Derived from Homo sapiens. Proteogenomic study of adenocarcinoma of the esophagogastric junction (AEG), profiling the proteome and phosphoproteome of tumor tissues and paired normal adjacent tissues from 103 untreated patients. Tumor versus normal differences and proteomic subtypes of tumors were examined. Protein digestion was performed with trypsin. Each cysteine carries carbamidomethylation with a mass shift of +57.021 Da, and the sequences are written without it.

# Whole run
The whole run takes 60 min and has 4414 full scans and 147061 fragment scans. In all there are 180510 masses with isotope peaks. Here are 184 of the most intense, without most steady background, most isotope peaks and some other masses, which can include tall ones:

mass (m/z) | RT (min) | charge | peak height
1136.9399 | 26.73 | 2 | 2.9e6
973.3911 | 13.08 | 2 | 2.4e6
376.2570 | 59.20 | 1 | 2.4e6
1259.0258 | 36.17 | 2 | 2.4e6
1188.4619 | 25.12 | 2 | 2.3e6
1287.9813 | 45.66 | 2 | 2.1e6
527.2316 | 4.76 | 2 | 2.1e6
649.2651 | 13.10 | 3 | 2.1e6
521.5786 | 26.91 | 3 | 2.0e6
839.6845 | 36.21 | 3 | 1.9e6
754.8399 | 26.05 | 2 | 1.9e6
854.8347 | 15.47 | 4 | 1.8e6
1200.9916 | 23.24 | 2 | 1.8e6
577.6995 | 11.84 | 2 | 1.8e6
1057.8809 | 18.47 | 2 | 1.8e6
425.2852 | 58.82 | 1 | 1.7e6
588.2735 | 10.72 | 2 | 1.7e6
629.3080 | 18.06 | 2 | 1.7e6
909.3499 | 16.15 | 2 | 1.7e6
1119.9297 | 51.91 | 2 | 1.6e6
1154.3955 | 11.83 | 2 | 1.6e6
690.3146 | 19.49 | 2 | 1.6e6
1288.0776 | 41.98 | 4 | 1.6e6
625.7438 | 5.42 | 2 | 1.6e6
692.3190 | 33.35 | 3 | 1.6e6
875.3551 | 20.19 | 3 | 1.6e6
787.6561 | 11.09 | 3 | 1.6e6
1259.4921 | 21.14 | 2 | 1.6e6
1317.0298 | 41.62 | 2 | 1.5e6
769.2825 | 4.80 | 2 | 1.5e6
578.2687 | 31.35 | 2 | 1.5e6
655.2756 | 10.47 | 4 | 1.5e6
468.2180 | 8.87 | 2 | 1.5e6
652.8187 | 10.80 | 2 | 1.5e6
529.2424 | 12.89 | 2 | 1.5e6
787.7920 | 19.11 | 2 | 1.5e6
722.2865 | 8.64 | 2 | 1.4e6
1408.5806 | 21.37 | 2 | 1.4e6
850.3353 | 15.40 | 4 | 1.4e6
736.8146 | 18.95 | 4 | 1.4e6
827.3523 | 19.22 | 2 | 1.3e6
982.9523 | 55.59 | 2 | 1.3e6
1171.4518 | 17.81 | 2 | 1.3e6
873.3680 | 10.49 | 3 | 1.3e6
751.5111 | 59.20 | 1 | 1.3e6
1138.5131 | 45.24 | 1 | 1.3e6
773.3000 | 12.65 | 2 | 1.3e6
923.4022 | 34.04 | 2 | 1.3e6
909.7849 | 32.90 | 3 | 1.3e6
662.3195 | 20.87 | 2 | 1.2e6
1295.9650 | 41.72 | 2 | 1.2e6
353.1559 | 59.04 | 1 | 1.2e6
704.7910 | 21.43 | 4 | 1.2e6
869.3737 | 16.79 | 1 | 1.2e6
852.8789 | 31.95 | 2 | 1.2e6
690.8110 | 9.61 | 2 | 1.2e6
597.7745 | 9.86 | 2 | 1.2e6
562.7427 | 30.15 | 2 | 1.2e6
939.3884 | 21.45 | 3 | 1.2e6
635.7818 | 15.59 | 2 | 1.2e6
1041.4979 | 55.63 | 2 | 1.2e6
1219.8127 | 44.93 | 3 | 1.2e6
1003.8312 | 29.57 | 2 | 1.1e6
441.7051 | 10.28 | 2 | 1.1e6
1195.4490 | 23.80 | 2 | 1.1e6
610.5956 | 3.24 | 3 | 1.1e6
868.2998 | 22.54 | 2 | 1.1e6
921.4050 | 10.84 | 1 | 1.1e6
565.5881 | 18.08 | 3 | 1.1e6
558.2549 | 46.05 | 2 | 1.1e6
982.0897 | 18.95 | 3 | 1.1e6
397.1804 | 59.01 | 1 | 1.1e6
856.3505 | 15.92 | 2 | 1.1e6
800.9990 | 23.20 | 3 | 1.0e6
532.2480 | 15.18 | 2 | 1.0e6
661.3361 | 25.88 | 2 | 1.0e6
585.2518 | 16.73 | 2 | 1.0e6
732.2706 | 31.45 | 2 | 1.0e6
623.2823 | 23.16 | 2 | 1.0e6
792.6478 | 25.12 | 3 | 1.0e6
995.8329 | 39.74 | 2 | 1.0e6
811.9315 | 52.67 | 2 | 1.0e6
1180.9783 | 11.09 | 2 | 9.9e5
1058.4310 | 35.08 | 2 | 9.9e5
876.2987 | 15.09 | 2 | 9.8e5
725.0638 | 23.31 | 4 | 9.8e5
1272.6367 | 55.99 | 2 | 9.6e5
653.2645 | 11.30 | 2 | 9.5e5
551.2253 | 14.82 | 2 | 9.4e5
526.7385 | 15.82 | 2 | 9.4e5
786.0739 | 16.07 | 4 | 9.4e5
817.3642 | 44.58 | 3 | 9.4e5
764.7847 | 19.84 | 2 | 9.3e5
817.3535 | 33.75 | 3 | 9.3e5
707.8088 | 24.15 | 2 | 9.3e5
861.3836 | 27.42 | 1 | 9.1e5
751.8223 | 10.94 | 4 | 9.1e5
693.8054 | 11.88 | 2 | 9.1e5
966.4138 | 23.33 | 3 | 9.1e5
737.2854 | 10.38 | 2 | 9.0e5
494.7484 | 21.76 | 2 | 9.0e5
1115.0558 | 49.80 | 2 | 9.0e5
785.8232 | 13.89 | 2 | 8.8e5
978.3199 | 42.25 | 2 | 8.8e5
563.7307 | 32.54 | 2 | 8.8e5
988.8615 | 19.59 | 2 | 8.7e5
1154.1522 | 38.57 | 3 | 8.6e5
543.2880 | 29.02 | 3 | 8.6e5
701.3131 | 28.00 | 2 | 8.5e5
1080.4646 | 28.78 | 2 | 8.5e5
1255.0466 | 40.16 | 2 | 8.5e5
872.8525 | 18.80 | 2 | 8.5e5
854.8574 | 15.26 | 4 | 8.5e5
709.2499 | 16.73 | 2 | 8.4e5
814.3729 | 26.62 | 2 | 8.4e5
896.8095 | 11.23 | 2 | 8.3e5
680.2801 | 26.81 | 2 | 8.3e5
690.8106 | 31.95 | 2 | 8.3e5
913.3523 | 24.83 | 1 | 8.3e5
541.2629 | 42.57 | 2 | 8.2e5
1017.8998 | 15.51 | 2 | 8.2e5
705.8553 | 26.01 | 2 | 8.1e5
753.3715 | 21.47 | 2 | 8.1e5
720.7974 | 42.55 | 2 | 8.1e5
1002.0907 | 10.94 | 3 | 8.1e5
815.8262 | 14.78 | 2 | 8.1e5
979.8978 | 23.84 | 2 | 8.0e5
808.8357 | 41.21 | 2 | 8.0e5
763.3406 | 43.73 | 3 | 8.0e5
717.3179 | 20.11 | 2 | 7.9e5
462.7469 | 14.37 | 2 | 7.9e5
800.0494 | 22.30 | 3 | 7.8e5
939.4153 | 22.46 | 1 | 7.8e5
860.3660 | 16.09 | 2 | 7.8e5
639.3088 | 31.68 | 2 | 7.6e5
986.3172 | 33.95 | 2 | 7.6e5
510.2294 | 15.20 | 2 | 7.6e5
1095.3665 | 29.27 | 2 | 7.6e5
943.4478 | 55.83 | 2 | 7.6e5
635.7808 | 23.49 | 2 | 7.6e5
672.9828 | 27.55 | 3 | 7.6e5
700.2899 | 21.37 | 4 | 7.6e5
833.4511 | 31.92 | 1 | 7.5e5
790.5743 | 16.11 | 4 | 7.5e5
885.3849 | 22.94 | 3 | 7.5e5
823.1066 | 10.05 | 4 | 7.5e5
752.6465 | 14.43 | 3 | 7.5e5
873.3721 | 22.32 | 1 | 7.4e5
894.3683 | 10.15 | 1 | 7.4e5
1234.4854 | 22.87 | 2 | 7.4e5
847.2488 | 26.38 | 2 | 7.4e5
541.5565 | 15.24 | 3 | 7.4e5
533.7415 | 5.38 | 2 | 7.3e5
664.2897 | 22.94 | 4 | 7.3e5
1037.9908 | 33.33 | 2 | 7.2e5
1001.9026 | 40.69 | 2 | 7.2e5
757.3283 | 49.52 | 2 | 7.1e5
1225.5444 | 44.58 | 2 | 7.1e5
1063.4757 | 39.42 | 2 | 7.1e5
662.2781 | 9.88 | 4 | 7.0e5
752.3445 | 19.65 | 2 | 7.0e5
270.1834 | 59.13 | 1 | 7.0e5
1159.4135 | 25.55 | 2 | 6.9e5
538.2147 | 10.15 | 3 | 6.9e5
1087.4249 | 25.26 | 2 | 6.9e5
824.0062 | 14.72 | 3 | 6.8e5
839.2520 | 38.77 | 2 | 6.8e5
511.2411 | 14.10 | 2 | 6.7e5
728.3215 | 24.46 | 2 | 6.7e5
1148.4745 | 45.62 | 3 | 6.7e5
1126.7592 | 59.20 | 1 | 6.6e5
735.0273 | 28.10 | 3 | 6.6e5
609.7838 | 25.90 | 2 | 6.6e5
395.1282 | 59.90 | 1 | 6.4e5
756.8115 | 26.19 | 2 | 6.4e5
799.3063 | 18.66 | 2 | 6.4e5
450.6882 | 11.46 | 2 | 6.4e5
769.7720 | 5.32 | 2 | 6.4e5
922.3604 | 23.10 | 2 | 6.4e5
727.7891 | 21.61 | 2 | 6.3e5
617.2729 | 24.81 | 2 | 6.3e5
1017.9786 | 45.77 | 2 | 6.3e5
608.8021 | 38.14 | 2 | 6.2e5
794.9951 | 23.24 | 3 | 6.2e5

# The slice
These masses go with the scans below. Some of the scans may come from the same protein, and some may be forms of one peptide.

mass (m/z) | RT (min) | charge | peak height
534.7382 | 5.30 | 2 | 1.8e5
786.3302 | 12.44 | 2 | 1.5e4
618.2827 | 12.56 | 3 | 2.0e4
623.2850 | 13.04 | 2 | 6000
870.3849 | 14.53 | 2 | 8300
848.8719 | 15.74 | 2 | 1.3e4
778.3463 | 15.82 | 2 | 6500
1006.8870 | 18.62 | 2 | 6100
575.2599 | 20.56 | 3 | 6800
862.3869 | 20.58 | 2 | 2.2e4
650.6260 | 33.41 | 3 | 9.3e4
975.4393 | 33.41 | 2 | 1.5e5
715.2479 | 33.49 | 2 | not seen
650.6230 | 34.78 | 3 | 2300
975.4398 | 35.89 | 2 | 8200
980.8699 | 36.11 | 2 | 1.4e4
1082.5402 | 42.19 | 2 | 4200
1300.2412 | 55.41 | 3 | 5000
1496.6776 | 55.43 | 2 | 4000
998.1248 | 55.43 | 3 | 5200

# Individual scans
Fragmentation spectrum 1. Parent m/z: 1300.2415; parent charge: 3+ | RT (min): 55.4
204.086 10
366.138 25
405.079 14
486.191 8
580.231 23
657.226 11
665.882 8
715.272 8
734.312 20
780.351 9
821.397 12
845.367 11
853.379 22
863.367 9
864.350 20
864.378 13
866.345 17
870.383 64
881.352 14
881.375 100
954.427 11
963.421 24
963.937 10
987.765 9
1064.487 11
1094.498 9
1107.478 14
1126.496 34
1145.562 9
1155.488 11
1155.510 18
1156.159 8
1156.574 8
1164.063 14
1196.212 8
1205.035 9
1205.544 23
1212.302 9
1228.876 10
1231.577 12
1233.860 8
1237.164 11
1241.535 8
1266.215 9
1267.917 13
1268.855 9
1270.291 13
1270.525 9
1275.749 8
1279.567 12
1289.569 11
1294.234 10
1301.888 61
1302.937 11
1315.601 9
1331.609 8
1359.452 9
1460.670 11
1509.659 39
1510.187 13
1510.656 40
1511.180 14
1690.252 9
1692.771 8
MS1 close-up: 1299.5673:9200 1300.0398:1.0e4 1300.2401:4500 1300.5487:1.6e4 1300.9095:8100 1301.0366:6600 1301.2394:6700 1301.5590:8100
Peak identities: 881.375: b9, 870.383: y15++, 1509.659: y26++, 963.421: y16++, 1205.544: y21++ isotope, 580.231: b6, 853.379: a9, 864.350: b9-NH3, 734.312: b8, 1107.478: b11, 821.397: y15-H3PO4++, 954.427: y16-H2O++, 1460.670: y26-H3PO4++, 1294.234: parent-H2O+++, 1205.035: y21++, 863.367: b9-H2O, 1270.525: b12
Proposed peptide: SNFSSGPGFPEYGYPADTVWPAM[+15.9949]EQVSSRPTS[+79.9663]PEK (0.40); else SNFSSGPGFPEYGYPADTVWPAM[+15.9949]EQVSS[+79.9663]RPTSPEK (0.05); else SNFSSGPGFPEYGYPADTVWPAM[+15.9949]EQVS[+79.9663]SRPTSPEK (0.05); else SNFSSGPGFPEYGYPADTVWPAM[+15.9949]EQVSSRPT[+79.9663]SPEK (0.05)

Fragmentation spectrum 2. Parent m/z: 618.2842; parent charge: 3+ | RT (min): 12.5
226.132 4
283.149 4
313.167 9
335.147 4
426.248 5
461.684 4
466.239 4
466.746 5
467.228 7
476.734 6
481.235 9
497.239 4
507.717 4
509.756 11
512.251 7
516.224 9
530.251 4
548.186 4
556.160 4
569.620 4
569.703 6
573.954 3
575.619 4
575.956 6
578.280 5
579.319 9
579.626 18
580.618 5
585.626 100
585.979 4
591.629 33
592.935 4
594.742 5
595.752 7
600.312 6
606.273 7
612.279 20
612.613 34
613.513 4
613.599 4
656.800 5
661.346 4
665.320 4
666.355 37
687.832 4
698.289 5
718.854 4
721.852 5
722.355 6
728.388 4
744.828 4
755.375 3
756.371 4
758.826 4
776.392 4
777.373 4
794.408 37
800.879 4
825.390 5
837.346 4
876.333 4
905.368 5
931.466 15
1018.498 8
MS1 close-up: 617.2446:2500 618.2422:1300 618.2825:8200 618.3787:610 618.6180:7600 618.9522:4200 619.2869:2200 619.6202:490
Peak identities: 585.626: parent-H3PO4+++, 794.408: y6, 666.355: y5, 612.613: parent-NH3+++, 612.279: parent-H2O+++, 931.466: y7, 509.756: y8++, 313.167: b3-H3PO4, 579.319: y4, 481.235: b9-H3PO4++, 1018.498: y8, 722.355: y12++ isotope, 600.312: b6-H3PO4, 656.800: y11-NH3++, 721.852: y12++, 578.280: y9++, 698.289: b6, 426.248: b4-H3PO4, 466.239: y7++, 756.371: y13-H3PO4++, 776.392: y6-H2O, 777.373: y6-NH3, 461.684: b8++, 226.132: b2-H2O, 665.320: y11++
Proposed peptide: RSS[+79.9663]LSSHSHQSQIYR (0.60); else RS[+79.9663]SLSSHSHQSQIYR (0.30)

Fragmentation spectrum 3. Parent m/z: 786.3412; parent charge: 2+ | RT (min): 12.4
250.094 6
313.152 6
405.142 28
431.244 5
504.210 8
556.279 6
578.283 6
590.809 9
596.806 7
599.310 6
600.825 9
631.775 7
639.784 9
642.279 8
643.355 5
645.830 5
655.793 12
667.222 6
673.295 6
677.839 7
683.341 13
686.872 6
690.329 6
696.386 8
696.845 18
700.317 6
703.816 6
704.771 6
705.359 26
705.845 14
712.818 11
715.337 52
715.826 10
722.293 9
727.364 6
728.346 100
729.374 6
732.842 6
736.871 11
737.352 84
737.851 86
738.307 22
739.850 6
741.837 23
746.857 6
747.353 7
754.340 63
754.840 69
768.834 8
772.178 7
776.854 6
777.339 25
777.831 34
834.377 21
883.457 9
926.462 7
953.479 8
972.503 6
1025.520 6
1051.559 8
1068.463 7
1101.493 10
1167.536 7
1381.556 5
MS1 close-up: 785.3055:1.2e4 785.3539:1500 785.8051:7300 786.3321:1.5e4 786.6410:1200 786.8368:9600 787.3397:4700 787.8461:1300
Peak identities: 737.851: parent-H3PO4++ isotope, 737.352: parent-H3PO4++, 754.840: parent-CH4SO++ isotope, 754.340: parent-CH4SO++, 777.831: parent-NH3++, 405.142: b3, 777.339: parent-H2O++, 738.307: y6, 834.377: b7, 712.818: y12++, 1101.493: b10-H3PO4, 639.784: y11-NH3++, 883.457: y8-H3PO4, 504.210: b4, 1068.463: y9, 1167.536: y10, 703.816: y12-H2O++, 704.771: b12-NH3++, 599.310: y11-H3PO4++
Proposed peptide: M[+15.9949]EQVSSRPTS[+79.9663]PEK (0.85); else M[+15.9949]EQVSSRPT[+79.9663]SPEK (0.15)

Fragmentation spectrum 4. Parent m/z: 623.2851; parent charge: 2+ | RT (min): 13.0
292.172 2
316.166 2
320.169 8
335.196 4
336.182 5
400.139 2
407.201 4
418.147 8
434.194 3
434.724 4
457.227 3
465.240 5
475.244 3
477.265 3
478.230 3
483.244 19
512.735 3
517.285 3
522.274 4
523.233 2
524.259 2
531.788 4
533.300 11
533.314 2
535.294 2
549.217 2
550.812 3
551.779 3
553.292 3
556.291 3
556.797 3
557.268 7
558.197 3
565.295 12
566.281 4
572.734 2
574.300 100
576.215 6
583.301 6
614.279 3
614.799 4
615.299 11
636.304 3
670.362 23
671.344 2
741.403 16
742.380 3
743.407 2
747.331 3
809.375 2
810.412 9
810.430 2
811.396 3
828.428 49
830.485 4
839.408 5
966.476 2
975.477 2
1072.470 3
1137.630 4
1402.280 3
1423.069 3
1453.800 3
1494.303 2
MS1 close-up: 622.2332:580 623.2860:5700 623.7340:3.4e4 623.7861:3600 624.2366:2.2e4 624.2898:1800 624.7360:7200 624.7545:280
Peak identities: 574.300: parent-H3PO4++, 828.428: y8, 670.362: y6, 483.244: y9++, 741.403: y7, 533.300: y5, 615.299: b6-H3PO4, 320.169: b3-H3PO4, 418.147: b3, 576.215: b5, 407.201: b4-H3PO4, 811.396: y8-NH3, 614.279: parent-H2O++, 558.197: b5-H2O, 400.139: b3-H2O, 316.166: y3-NH3
Proposed peptide: S[+79.9663]LHSAHSLASR (0.99)

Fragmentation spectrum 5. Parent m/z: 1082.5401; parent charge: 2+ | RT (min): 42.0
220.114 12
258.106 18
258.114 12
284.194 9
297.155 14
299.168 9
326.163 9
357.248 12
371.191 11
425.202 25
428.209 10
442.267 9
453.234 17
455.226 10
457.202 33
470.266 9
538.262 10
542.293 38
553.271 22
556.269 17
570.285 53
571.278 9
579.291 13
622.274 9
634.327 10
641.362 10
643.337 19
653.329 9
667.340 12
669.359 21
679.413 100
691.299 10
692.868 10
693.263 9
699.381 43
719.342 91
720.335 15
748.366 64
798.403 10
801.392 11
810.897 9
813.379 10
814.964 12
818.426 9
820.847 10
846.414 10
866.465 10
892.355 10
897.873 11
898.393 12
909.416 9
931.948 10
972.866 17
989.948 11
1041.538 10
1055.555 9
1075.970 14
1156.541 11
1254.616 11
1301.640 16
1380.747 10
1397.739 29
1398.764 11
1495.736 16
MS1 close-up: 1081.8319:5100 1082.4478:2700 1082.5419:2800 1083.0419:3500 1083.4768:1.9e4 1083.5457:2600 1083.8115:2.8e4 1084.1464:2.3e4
Peak identities: 679.413: y6, 748.366: y13++, 570.285: b5, 699.381: y13-H3PO4++, 542.293: a5, 457.202: b4, 1397.739: y13-H3PO4, 553.271: b5-NH3, 669.359: b6, 1301.640: y11, 1495.736: y13, 579.291: internal-PPQQQ, 357.248: y3, 1156.541: y10-NH3, 371.191: internal-QEL, 846.414: y7, 641.362: a6
Proposed peptide: AQQELVPPQQQAS[+79.9663]PPQLPK (0.90)

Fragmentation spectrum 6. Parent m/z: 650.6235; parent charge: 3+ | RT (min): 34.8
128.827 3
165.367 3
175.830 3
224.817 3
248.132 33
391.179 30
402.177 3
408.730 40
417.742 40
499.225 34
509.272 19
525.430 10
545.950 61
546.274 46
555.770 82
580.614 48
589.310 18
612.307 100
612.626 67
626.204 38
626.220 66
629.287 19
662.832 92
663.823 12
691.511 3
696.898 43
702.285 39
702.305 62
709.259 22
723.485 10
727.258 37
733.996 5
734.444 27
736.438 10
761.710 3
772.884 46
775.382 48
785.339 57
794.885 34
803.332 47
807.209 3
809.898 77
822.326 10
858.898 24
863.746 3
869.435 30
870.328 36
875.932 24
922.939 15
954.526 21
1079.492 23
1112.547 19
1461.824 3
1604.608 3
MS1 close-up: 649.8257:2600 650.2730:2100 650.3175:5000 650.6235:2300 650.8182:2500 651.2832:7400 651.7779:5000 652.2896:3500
Peak identities: 612.307: b12++, 662.832: b13++, 555.770: b11++, 809.898: b17-H3PO4++, 626.220: y6, 702.305: b7, 785.339: b8-H2O, 803.332: b8, 727.258: y7, 499.225: b10++, 858.898: b17++, 709.259: y7-H2O, 629.287: y7-H3PO4, 822.326: y8-H2O, 402.177: b8++
Proposed peptide: SGHHPGETPPLITPGS[+79.9663]AQS (0.90)

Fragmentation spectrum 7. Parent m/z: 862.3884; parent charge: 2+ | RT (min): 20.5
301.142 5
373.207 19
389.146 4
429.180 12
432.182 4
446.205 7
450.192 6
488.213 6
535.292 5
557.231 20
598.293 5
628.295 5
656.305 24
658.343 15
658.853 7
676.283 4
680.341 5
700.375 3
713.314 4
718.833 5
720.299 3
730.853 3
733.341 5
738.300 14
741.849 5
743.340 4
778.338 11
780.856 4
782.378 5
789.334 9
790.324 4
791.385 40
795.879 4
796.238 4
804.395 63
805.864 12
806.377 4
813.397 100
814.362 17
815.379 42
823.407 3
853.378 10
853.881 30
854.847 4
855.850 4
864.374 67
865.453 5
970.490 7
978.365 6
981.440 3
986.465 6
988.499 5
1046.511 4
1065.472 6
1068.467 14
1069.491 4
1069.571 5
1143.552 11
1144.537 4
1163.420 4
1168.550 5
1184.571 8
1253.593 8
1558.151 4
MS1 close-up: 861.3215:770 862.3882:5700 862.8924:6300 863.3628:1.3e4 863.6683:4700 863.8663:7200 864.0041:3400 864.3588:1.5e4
Against scan 3, this peptide measures about 152.09 Da heavier. The peaks in common include scan 3's y6 and y9. Moved by the same mass: that scan's b3 to 557.231 (b5 here), b4 to 656.305 (b6 here), b7 to 986.465 (b9 here).
Peak identities: 813.397: parent-H3PO4++, 853.881: parent-NH3++, 656.305: b6, 557.231: b5, 373.207: y3, 1068.467: y9, 738.300: y6, 429.180: b4, 778.338: y13++, 853.378: parent-H2O++, 789.334: b14++, 1184.571: b11, 1253.593: b12-H3PO4, 970.490: y9-H3PO4, 986.465: b9, 488.213: internal-MEQV, 1069.571: y10-H3PO4, 535.292: y10-H3PO4++, 389.146: internal-MEQ, 743.340: b7, 676.283: b12++, 720.299: y6-H2O, 981.440: y8
Proposed peptide: PAMEQVSSRPTS[+79.9663]PEK (0.99)

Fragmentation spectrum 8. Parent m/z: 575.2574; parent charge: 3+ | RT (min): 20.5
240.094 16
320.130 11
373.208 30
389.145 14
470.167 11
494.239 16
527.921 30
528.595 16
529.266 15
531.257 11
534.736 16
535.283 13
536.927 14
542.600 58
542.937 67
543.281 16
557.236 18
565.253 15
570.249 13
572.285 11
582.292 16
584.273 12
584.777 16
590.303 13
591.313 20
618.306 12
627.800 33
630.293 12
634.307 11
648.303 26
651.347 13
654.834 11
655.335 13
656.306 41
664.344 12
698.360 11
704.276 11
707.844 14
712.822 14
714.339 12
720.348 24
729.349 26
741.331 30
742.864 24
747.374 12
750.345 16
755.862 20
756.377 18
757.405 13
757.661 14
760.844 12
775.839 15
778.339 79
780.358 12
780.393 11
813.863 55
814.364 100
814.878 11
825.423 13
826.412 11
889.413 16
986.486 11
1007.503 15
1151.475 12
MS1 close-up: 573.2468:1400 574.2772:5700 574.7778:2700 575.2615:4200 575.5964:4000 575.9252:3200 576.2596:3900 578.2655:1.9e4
Same neutral mass as scan 7, at another charge and at about the same time. The peaks in common include that scan's b5, b6, y3 and y13++.
Peak identities: 814.364: y14++ isotope, 778.339: y13++, 542.937: parent-H3PO4+++ isotope, 542.600: parent-H3PO4+++, 813.863: y14++, 656.306: b6, 373.208: y3, 729.349: y13-H3PO4++, 648.303: y11++, 557.236: b5, 534.736: y9++, 584.777: y10++ isotope, 543.281: y5-H3PO4, 712.822: y12++, 535.283: y10-H3PO4++, 584.273: y10++
Proposed peptide: PAMEQVSSRPTS[+79.9663]PEK (0.75); else PAMEQVSS[+79.9663]RPTSPEK (0.10); else PAMEQVSSRPT[+79.9663]SPEK (0.10)

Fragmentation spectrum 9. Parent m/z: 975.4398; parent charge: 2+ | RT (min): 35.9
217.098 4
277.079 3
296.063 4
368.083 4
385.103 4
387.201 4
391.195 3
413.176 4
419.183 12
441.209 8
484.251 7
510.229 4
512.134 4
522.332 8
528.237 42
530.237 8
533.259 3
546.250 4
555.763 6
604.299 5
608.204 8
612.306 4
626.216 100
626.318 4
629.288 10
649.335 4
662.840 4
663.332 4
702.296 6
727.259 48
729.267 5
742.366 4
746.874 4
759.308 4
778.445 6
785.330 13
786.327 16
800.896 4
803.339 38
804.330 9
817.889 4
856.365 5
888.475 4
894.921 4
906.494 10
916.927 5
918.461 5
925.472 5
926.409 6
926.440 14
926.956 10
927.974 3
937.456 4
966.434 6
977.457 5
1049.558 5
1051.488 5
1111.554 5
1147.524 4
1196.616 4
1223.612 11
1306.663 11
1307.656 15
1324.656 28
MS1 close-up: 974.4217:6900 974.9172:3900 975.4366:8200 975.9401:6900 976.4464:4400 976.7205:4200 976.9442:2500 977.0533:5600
The same neutral mass as scan 6, in a different charge state. Shared peaks include scan 6's b7, b8, b11++, b12++, b13++, y6 and y7.
Peak identities: 626.216: y6, 727.259: y7, 528.237: y6-H3PO4, 803.339: b8, 1324.656: b13, 1307.656: b13-H2O isotope, 926.440: parent-H3PO4++, 785.330: b8-H2O, 419.183: b4, 1306.663: b13-H2O, 1223.612: b12, 629.288: y7-H3PO4, 608.204: y6-H2O, 702.296: b7, 555.763: b11++, 966.434: parent-H2O++, 1049.558: y11-H3PO4, 662.840: b13++, 296.063: internal-GS[+79.9663]A, 1147.524: y11, 512.134: y5-NH3, 742.366: y8-H3PO4, 612.306: b12++
Proposed peptide: SGHHPGETPPLITPGS[+79.9663]AQS (0.85); else SGHHPGETPPLITPGSAQS[+79.9663] (0.05)

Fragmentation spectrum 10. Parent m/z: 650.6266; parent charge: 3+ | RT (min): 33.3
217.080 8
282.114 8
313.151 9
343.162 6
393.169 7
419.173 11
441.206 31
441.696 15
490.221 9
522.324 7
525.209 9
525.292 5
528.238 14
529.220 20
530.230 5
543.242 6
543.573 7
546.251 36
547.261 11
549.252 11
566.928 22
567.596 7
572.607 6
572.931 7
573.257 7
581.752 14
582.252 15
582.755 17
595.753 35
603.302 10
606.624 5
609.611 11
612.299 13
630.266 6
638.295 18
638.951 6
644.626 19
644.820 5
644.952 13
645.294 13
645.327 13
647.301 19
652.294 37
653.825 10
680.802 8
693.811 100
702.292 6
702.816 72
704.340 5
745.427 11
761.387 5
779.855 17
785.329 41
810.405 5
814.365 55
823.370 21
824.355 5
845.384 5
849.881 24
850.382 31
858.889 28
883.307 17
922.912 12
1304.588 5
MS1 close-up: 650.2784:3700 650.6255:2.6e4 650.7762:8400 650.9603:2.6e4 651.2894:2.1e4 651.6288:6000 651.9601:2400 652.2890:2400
Peak identities: 693.811: b13-H2O++, 702.816: b13++, 814.365: b16-H2O++, 785.329: b8-H3PO4, 652.294: b12++, 546.251: y6, 595.753: b11++, 441.206: internal-PGSAQ, 850.382: b17-H2O++ isotope, 858.889: b17++, 849.881: b17-H2O++, 823.370: b16++, 529.220: y6-NH3, 644.626: parent-H2O+++, 647.301: y7, 779.855: b15++, 883.307: b8, 441.696: b9-H3PO4++, 528.238: y6-H2O, 644.952: parent-NH3+++, 922.912: b18++, 419.173: b4, 603.302: b12-H3PO4++, 653.825: b13-H3PO4++, 490.221: b10-H3PO4++, 313.151: internal-PGSA, 217.080: y2-NH3, 522.324: internal-PPLIT, 393.169: b8-H3PO4++, 573.257: b6, 702.292: b7, 343.162: internal-TPGS, 630.266: y7-NH3
Proposed peptide: SGHHPGET[+79.9663]PPLITPGSAQS (0.99)

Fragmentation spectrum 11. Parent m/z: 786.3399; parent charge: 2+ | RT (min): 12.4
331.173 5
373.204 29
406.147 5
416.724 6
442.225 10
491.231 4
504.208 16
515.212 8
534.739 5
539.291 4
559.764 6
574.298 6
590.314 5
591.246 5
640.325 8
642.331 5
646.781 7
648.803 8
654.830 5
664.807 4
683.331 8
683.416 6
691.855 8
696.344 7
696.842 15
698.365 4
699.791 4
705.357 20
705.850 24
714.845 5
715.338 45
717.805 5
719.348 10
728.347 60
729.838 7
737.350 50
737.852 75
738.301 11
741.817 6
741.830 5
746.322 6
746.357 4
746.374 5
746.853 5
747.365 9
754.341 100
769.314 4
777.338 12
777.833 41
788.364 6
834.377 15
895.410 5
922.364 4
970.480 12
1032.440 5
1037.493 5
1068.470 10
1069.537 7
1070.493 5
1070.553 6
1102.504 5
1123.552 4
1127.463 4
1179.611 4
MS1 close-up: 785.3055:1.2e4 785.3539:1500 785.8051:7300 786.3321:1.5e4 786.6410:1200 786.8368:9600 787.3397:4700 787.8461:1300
Peak identities: 754.341: parent-CH4SO++, 737.852: parent-H3PO4++ isotope, 737.350: parent-H3PO4++, 777.833: parent-NH3++, 373.204: y3, 504.208: b4, 834.377: b7, 970.480: y9-H3PO4, 777.338: parent-H2O++, 738.301: y6, 442.225: y4-H3PO4, 1068.470: y9, 640.325: y6-H3PO4, 591.246: b5, 534.739: y9++, 331.173: internal-SSR, 491.231: y8++
Proposed peptide: M[+15.9949]EQVSSRPTS[+79.9663]PEK (0.40)

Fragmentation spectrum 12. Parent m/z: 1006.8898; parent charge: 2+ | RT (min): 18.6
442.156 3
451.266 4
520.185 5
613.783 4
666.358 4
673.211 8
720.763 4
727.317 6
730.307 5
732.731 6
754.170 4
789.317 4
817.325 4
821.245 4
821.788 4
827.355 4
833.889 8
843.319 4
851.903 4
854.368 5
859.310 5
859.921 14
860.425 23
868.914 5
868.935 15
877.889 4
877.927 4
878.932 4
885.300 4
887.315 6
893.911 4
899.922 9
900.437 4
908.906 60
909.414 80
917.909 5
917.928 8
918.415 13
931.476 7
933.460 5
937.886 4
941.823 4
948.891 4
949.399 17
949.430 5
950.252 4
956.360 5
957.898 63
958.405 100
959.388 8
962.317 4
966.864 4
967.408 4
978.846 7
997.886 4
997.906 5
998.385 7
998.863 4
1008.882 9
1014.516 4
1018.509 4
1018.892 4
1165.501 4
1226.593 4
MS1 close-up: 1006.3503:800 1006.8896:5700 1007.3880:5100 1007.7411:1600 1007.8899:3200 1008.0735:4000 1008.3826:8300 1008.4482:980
Peak identities: 958.405: parent-H3PO4++ isotope, 957.898: parent-H3PO4++, 673.211: b5-H3PO4, 998.385: parent-NH3++, 931.476: y7, 451.266: y3, 789.317: b13-H3PO4++, 997.886: parent-H2O++, 754.170: b5-NH3, 1018.509: y8, 666.358: y5
Proposed peptide: RS[+79.9663]S[+79.9663]LS[+79.9663]SHSHQSQIYR (0.25); else RS[+79.9663]S[+79.9663]LSSHS[+79.9663]HQSQIYR (0.20); else RS[+79.9663]SLS[+79.9663]SHS[+79.9663]HQSQIYR (0.05); else RS[+79.9663]SLSS[+79.9663]HS[+79.9663]HQSQIYR (0.05)

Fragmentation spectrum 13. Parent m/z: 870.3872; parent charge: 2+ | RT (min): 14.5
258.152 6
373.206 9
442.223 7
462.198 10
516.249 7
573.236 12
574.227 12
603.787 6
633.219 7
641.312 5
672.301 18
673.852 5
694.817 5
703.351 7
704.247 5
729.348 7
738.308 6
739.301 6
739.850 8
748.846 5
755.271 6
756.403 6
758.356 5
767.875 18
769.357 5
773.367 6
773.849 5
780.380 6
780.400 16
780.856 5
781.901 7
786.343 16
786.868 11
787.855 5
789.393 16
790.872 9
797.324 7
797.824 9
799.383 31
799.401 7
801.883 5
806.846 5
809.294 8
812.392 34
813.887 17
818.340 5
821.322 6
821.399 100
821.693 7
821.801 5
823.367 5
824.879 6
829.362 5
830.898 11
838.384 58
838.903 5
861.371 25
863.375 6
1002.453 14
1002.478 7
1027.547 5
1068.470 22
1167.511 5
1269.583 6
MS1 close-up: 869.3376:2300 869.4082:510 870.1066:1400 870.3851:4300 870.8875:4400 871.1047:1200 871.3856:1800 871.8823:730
Compared with scan 7, the neutral mass is about 16.00 Da heavier. Recurring here: scan 7's y3, y6 and y9. Moved by the same mass, divided by the ion's charge: that scan's b5 to 573.236, b6 to 672.301, b9 to 1002.478, b14++ to 797.324, y13++ to 786.343.
Peak identities: 821.399: parent-H3PO4++, 838.384: parent-CH4SO++, 861.371: parent-H2O++, 1068.470: y9, 672.301: b6, 786.343: y13++, 573.236: b5, 797.824: b14++ isotope, 373.206: y3, 1002.478: b9, 797.324: b14++, 442.223: y4-H3PO4, 738.308: y6, 1269.583: b12-H3PO4
Proposed peptide: PAM[+15.9949]EQVSSRPTS[+79.9663]PEK (0.55)

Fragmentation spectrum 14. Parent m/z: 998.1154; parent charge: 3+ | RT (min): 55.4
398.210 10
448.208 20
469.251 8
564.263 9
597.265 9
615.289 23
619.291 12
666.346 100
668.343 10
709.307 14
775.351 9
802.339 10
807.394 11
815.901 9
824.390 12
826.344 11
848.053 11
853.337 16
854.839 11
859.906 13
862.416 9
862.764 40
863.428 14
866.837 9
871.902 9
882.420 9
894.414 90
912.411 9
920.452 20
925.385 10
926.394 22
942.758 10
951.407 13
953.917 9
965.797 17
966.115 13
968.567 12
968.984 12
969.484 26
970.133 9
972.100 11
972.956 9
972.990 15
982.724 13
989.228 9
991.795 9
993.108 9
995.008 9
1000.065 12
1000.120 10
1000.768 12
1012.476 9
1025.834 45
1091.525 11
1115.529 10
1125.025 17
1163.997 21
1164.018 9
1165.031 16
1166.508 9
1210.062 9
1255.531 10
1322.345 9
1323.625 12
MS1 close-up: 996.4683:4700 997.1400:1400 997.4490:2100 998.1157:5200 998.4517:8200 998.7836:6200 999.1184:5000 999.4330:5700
Peak identities: 666.346: b7, 448.208: y4-H2O, 853.337: y15++, 709.307: y6, 951.407: y17++, 1091.525: b11, 925.385: y8, 1164.018: y21++
Proposed peptide: SPDPGIVPQEAPVGNSLS[+79.9663]ELSEENFDGK (0.35); else SPDPGIVPQEAPVGNS[+79.9663]LSELSEENFDGK (0.20)

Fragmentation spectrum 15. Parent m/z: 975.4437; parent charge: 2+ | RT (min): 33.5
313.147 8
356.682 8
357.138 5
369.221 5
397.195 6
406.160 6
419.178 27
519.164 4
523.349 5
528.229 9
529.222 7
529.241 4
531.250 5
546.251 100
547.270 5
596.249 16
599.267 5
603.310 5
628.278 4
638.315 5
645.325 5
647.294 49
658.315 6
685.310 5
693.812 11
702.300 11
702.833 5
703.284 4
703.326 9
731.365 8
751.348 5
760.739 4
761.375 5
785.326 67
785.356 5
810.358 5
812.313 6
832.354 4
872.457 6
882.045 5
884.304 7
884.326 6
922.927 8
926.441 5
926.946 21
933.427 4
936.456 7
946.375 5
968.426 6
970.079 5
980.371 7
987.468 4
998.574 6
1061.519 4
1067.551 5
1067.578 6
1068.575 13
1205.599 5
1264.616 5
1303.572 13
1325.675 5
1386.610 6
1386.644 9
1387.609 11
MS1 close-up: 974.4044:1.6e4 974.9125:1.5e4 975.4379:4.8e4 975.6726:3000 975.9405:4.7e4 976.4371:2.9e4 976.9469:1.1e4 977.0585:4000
Same neutral mass as scan 10, at another charge and at about the same time. Recurring here: scan 10's b4, b7, b13++, b18++, y6 and y7.
Peak identities: 546.251: y6, 785.326: b8-H3PO4, 647.294: y7, 419.178: b4, 1303.572: b12, 693.812: b13-H2O++, 702.300: b7, 922.927: b18++, 529.222: y6-NH3, 980.371: b9, 1386.610: b13-H2O, 1067.578: y11, 751.348: b14++, 1205.599: b12-H3PO4, 603.310: b12-H3PO4++, 702.833: b13++, 926.441: parent-H3PO4++
Proposed peptide: SGHHPGET[+79.9663]PPLITPGSAQS (0.90)

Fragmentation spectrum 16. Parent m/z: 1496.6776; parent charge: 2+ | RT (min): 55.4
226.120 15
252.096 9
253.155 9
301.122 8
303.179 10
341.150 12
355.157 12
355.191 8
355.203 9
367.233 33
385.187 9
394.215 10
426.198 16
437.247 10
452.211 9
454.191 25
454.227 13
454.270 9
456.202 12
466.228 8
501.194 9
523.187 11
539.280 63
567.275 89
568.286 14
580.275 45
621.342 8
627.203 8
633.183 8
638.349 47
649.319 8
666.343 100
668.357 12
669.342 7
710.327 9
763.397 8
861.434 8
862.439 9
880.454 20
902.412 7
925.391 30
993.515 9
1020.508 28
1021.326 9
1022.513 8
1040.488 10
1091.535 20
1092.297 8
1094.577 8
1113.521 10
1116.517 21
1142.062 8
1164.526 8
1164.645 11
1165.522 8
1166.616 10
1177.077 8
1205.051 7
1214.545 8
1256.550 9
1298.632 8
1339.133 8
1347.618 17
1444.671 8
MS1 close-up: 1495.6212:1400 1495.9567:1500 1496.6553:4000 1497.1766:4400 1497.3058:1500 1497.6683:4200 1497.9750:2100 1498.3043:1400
Peak identities: 666.343: b7, 567.275: b6, 539.280: a6, 638.349: a7, 580.275: y5, 367.233: internal-PGIV, 925.391: y8, 1020.508: b10, 454.191: b5, 1091.535: b11, 426.198: a5, 454.227: internal-VPQE, 763.397: b8, 466.228: y4, 902.412: y17-H3PO4++
Proposed peptide: SPDPGIVPQEAPVGNSLS[+79.9663]ELSEENFDGK (0.70); else SPDPGIVPQEAPVGNS[+79.9663]LSELSEENFDGK (0.15)

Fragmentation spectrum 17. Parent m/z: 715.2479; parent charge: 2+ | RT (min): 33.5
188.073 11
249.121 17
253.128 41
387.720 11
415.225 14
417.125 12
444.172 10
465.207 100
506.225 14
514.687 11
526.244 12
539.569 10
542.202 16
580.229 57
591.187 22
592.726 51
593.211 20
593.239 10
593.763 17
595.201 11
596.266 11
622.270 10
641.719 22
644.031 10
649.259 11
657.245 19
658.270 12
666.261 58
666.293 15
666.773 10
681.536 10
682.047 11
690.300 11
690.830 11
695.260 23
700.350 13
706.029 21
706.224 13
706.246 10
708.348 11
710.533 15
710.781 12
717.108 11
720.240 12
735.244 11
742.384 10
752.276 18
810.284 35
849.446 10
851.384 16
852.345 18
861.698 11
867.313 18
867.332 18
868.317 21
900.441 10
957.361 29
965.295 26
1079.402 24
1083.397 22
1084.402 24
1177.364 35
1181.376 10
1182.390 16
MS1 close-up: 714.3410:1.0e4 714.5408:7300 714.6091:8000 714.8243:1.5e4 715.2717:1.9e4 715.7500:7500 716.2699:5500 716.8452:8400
Peak identities: 465.207: y4, 666.261: parent-H3PO4++, 580.229: y5, 592.726: y11-H3PO4++, 253.128: y2, 1177.364: b10, 810.284: y7, 957.361: y8, 965.295: b8, 1084.402: y10-H3PO4 isotope, 1079.402: b10-H3PO4, 695.260: y6, 591.187: y10++, 1083.397: y10-H3PO4, 641.719: y11++, 867.313: b8-H3PO4, 752.276: b7-H3PO4, 249.121: b2, 542.202: y10-H3PO4++, 735.244: b6, 1181.376: y10, 706.246: parent-H2O++
Proposed peptide: FTGS[+79.9663]FDDDPDPH (0.99)

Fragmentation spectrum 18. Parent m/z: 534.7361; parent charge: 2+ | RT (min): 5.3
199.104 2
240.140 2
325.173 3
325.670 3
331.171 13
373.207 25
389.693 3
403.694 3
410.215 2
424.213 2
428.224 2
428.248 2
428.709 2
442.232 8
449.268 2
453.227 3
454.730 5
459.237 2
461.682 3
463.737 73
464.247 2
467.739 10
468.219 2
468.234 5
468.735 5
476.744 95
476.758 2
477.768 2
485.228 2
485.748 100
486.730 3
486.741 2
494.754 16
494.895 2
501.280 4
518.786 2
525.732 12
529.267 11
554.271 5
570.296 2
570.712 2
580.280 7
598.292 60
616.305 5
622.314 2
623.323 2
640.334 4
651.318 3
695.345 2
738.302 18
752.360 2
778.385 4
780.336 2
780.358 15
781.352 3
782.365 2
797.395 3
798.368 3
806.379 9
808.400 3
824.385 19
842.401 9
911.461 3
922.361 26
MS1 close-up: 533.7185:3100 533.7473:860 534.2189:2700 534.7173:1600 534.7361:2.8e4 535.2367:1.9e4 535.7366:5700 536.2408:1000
Against scan 7, this peptide measures about 655.30 Da lighter. Shared peaks include scan 7's y3 and y6. Moved by the same mass, divided by the ion's charge: that scan's b11 to 529.267 (b5 here), b14++ to 461.682 (b8++ here).
Peak identities: 485.748: parent-H3PO4++, 598.292: b6-H3PO4, 922.361: b8, 373.207: y3, 824.385: b8-H3PO4, 738.302: y6, 331.171: b3, 525.732: parent-H2O++, 529.267: b5, 442.232: y4-H3PO4, 640.334: y6-H3PO4, 461.682: b8++, 695.345: b7-H3PO4, 410.215: b4-H2O, 428.224: b4
Proposed peptide: SSRPTS[+79.9663]PEK (0.99)

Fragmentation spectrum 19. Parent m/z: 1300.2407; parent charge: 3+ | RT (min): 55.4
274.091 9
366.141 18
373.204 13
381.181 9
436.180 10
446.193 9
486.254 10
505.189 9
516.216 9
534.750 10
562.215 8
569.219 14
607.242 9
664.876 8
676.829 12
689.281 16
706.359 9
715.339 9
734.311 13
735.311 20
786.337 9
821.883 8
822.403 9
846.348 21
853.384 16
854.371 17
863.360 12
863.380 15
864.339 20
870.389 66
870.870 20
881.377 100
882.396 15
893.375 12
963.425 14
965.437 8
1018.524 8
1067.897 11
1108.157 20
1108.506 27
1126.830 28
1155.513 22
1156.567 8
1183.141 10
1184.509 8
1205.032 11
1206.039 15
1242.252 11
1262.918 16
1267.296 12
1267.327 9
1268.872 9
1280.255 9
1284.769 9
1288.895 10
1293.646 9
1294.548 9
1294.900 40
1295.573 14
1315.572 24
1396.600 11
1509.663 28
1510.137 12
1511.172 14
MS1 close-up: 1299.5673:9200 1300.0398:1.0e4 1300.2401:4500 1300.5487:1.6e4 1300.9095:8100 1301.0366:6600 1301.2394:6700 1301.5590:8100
Peak identities: 881.377: b9, 870.389: y15++, 1509.663: y26++, 864.339: b9-NH3, 853.384: a9, 963.425: y16++, 734.311: b8, 373.204: y3, 863.360: b9-H2O, 1205.032: y21++, 1396.600: y24++, 436.180: b4, 534.750: y9++, 786.337: y13++, 1294.548: parent-NH3+++, 562.215: b6-H2O
Proposed peptide: SNFSSGPGFPEYGYPADTVWPAM[+15.9949]EQVSSRPTS[+79.9663]PEK (0.60); else SNFSSGPGFPEYGYPADTVWPAM[+15.9949]EQVSS[+79.9663]RPTSPEK (0.15); else SNFSSGPGFPEYGYPADTVWPAM[+15.9949]EQVS[+79.9663]SRPTSPEK (0.10); else SNFSSGPGFPEYGYPADTVWPAM[+15.9949]EQVSSRPT[+79.9663]SPEK (0.05)

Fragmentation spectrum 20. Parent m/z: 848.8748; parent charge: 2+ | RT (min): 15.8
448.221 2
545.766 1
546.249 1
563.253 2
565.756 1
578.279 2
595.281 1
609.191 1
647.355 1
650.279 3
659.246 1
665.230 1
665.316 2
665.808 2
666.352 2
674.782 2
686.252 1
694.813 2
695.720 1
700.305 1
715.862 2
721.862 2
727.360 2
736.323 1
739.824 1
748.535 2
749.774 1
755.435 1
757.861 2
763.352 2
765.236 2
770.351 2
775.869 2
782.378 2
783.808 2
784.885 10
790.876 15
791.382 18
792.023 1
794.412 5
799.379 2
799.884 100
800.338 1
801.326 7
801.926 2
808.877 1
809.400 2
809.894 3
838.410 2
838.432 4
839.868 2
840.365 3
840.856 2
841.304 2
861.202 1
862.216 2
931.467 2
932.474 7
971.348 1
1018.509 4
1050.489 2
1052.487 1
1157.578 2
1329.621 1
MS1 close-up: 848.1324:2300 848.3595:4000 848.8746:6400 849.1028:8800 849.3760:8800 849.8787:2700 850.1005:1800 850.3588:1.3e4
Peak identities: 799.884: parent-H3PO4++, 794.412: y6, 1018.509: y8, 840.365: parent-NH3++, 721.862: y12++, 931.467: y7, 665.316: y11++, 666.352: y5, 839.868: parent-H2O++, 578.279: y9++, 1329.621: y11
Proposed peptide: S[+79.9663]SLSSHSHQSQIYR (0.70); else SS[+79.9663]LSSHSHQSQIYR (0.30)

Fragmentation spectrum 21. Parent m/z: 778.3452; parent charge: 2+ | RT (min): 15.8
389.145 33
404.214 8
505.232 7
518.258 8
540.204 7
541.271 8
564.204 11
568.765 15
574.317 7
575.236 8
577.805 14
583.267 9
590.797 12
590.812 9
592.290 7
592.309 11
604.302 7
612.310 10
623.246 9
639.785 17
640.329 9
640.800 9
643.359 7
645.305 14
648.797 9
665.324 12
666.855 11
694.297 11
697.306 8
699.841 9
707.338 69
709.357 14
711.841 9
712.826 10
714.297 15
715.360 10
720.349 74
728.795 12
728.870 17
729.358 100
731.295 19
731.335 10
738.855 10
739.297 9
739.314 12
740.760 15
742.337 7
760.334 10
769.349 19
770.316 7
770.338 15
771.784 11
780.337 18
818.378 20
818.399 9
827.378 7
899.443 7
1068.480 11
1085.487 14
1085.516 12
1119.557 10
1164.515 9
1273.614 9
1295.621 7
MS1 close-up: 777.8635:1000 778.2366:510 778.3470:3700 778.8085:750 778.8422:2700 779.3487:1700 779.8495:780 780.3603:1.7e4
Relative to scan 3, the neutral mass is about 15.99 Da lighter. Recurring here: that scan's y9 and y12++. Shifted by that mass: that scan's b3 to 389.145, b7 to 818.378.
Peak identities: 729.358: parent-H3PO4++, 389.145: b3, 818.378: b7, 769.349: parent-H2O++, 639.785: y11-NH3++, 1085.516: b10-H3PO4, 1068.480: y9, 712.826: y12++, 623.246: y5-H2O, 640.329: y6-H3PO4, 540.204: y4, 1295.621: y11
Proposed peptide: MEQVSSRPTS[+79.9663]PEK (0.90); else MEQVSSRPT[+79.9663]SPEK (0.10)

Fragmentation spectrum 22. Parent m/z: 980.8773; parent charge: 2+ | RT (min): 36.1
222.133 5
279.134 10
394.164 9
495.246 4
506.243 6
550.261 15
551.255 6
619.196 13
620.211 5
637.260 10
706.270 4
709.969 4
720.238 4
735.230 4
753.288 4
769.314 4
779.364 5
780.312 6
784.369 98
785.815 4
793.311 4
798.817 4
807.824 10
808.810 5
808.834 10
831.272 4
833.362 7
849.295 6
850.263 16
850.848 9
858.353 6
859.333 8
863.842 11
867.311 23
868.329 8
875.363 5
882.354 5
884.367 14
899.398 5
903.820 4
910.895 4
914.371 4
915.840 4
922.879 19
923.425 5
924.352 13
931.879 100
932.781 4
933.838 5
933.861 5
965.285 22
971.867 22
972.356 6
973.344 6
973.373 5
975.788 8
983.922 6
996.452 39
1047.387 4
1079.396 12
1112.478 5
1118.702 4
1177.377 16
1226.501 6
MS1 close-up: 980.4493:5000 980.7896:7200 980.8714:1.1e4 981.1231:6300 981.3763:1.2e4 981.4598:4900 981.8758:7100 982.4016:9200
Relative to scan 17, the neutral mass is about 531.26 Da heavier. The peaks in common include scan 17's b6, b8 and b10. Moved by the same mass: that scan's y2 to 784.369 (y6 here), y4 to 996.452 (y8 here), y6 to 1226.501 (y10 here).
Peak identities: 931.879: parent-H3PO4++, 784.369: y6, 996.452: y8, 867.311: b8-H3PO4, 971.867: parent-H2O++, 965.285: b8, 1177.377: b10, 850.263: b7, 550.261: y4, 1079.396: b10-H3PO4, 637.260: b6-H3PO4, 279.134: y2, 807.824: y14-H3PO4++, 394.164: y3, 506.243: internal-DPHR, 1226.501: y10, 972.356: parent-NH3++, 858.353: y15-H3PO4++, 899.398: y7, 620.211: b5, 735.230: b6
Proposed peptide: FTGS[+79.9663]FDDDPDPHRDPY (0.95); else FT[+79.9663]GSFDDDPDPHRDPY (0.05)

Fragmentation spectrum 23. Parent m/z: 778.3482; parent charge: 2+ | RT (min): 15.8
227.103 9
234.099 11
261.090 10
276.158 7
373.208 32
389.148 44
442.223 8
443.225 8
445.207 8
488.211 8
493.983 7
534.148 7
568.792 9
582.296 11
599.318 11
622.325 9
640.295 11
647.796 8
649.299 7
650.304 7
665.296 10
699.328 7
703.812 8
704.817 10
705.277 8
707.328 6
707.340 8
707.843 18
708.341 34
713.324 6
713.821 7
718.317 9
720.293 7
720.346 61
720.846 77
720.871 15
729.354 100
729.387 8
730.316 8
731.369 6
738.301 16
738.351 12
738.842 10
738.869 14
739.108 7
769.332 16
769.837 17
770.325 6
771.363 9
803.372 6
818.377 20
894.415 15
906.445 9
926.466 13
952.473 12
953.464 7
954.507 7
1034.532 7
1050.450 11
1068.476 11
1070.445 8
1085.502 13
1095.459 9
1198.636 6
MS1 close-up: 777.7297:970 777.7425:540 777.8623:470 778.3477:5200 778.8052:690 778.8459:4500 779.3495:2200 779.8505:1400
The same precursor as scan 21 and at about the same time. The peaks in common include scan 21's b3, b7 and y9.
Peak identities: 729.354: parent-H3PO4++, 389.148: b3, 373.208: y3, 818.377: b7, 769.837: parent-NH3++, 769.332: parent-H2O++, 738.301: y6, 894.415: y7, 1085.502: b10-H3PO4, 599.318: y11-H3PO4++, 1068.476: y9, 1050.450: y9-H2O, 261.090: b2, 488.211: b4, 703.812: y12-H2O++, 442.223: y4-H3PO4, 276.158: y2, 720.293: y6-H2O
Proposed peptide: MEQVSSRPTS[+79.9663]PEK (0.90); else MEQVSSRPT[+79.9663]SPEK (0.05)

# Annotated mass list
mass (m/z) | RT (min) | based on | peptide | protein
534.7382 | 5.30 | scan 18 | SSRPTS[+79.9663]PEK | SEC16A
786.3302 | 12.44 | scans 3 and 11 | M[+15.9949]EQVSSRPTS[+79.9663]PEK (site uncertain) | SEC16A
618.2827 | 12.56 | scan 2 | RSS[+79.9663]LSSHSHQSQIYR (site uncertain) | SEC16A
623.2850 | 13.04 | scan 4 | S[+79.9663]LHSAHSLASR | SEC16A
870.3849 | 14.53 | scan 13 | PAM[+15.9949]EQVSSRPTS[+79.9663]PEK (uncertain) | SEC16A, if the peptide is right
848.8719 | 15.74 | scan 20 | S[+79.9663]SLSSHSHQSQIYR (site uncertain) | SEC16A
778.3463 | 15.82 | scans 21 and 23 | MEQVSSRPTS[+79.9663]PEK (site uncertain) | SEC16A
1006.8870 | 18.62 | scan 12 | RS[+79.9663]S[+79.9663]LS[+79.9663]SHSHQSQIYR (only a guess) | SEC16A, if the peptide is right
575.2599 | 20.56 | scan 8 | PAMEQVSSRPTS[+79.9663]PEK (site uncertain) | SEC16A
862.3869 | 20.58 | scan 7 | PAMEQVSSRPTS[+79.9663]PEK | SEC16A
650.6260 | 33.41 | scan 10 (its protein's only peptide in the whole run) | SGHHPGET[+79.9663]PPLITPGSAQS | FXYD3 (rests on one peptide)
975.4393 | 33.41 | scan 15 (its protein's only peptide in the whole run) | SGHHPGET[+79.9663]PPLITPGSAQS | FXYD3 (rests on one peptide)
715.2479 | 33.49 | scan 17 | FTGS[+79.9663]FDDDPDPH | SEC16A
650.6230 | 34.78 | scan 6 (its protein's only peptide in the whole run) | SGHHPGETPPLITPGS[+79.9663]AQS | FXYD3 (rests on one peptide)
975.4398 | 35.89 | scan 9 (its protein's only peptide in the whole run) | SGHHPGETPPLITPGS[+79.9663]AQS (site uncertain) | FXYD3 (rests on one peptide)
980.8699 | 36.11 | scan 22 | FTGS[+79.9663]FDDDPDPHRDPY (site uncertain) | SEC16A
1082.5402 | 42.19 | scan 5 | AQQELVPPQQQAS[+79.9663]PPQLPK | SEC16A
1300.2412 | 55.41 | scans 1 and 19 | SNFSSGPGFPEYGYPADTVWPAM[+15.9949]EQVSSRPTS[+79.9663]PEK (site uncertain) | SEC16A
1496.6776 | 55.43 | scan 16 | SPDPGIVPQEAPVGNSLS[+79.9663]ELSEENFDGK (site uncertain) | SEC16A
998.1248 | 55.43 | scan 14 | SPDPGIVPQEAPVGNSLS[+79.9663]ELSEENFDGK (only a guess) | SEC16A, if the peptide is right

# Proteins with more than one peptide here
- Scans 2, 3, 4, 5, 7, 8, 16, 17, 18, 19, 20, 21, 22 and 23: 11 peptides of Protein transport protein Sec16A (SEC16A, O15027). These scans cover residues 1057-1075, 1324-1339, 1356-1381, 1410-1444 and 2022-2049 of its 2357 residues. Scans 1, 11, 12, 13 and 14 may belong here too.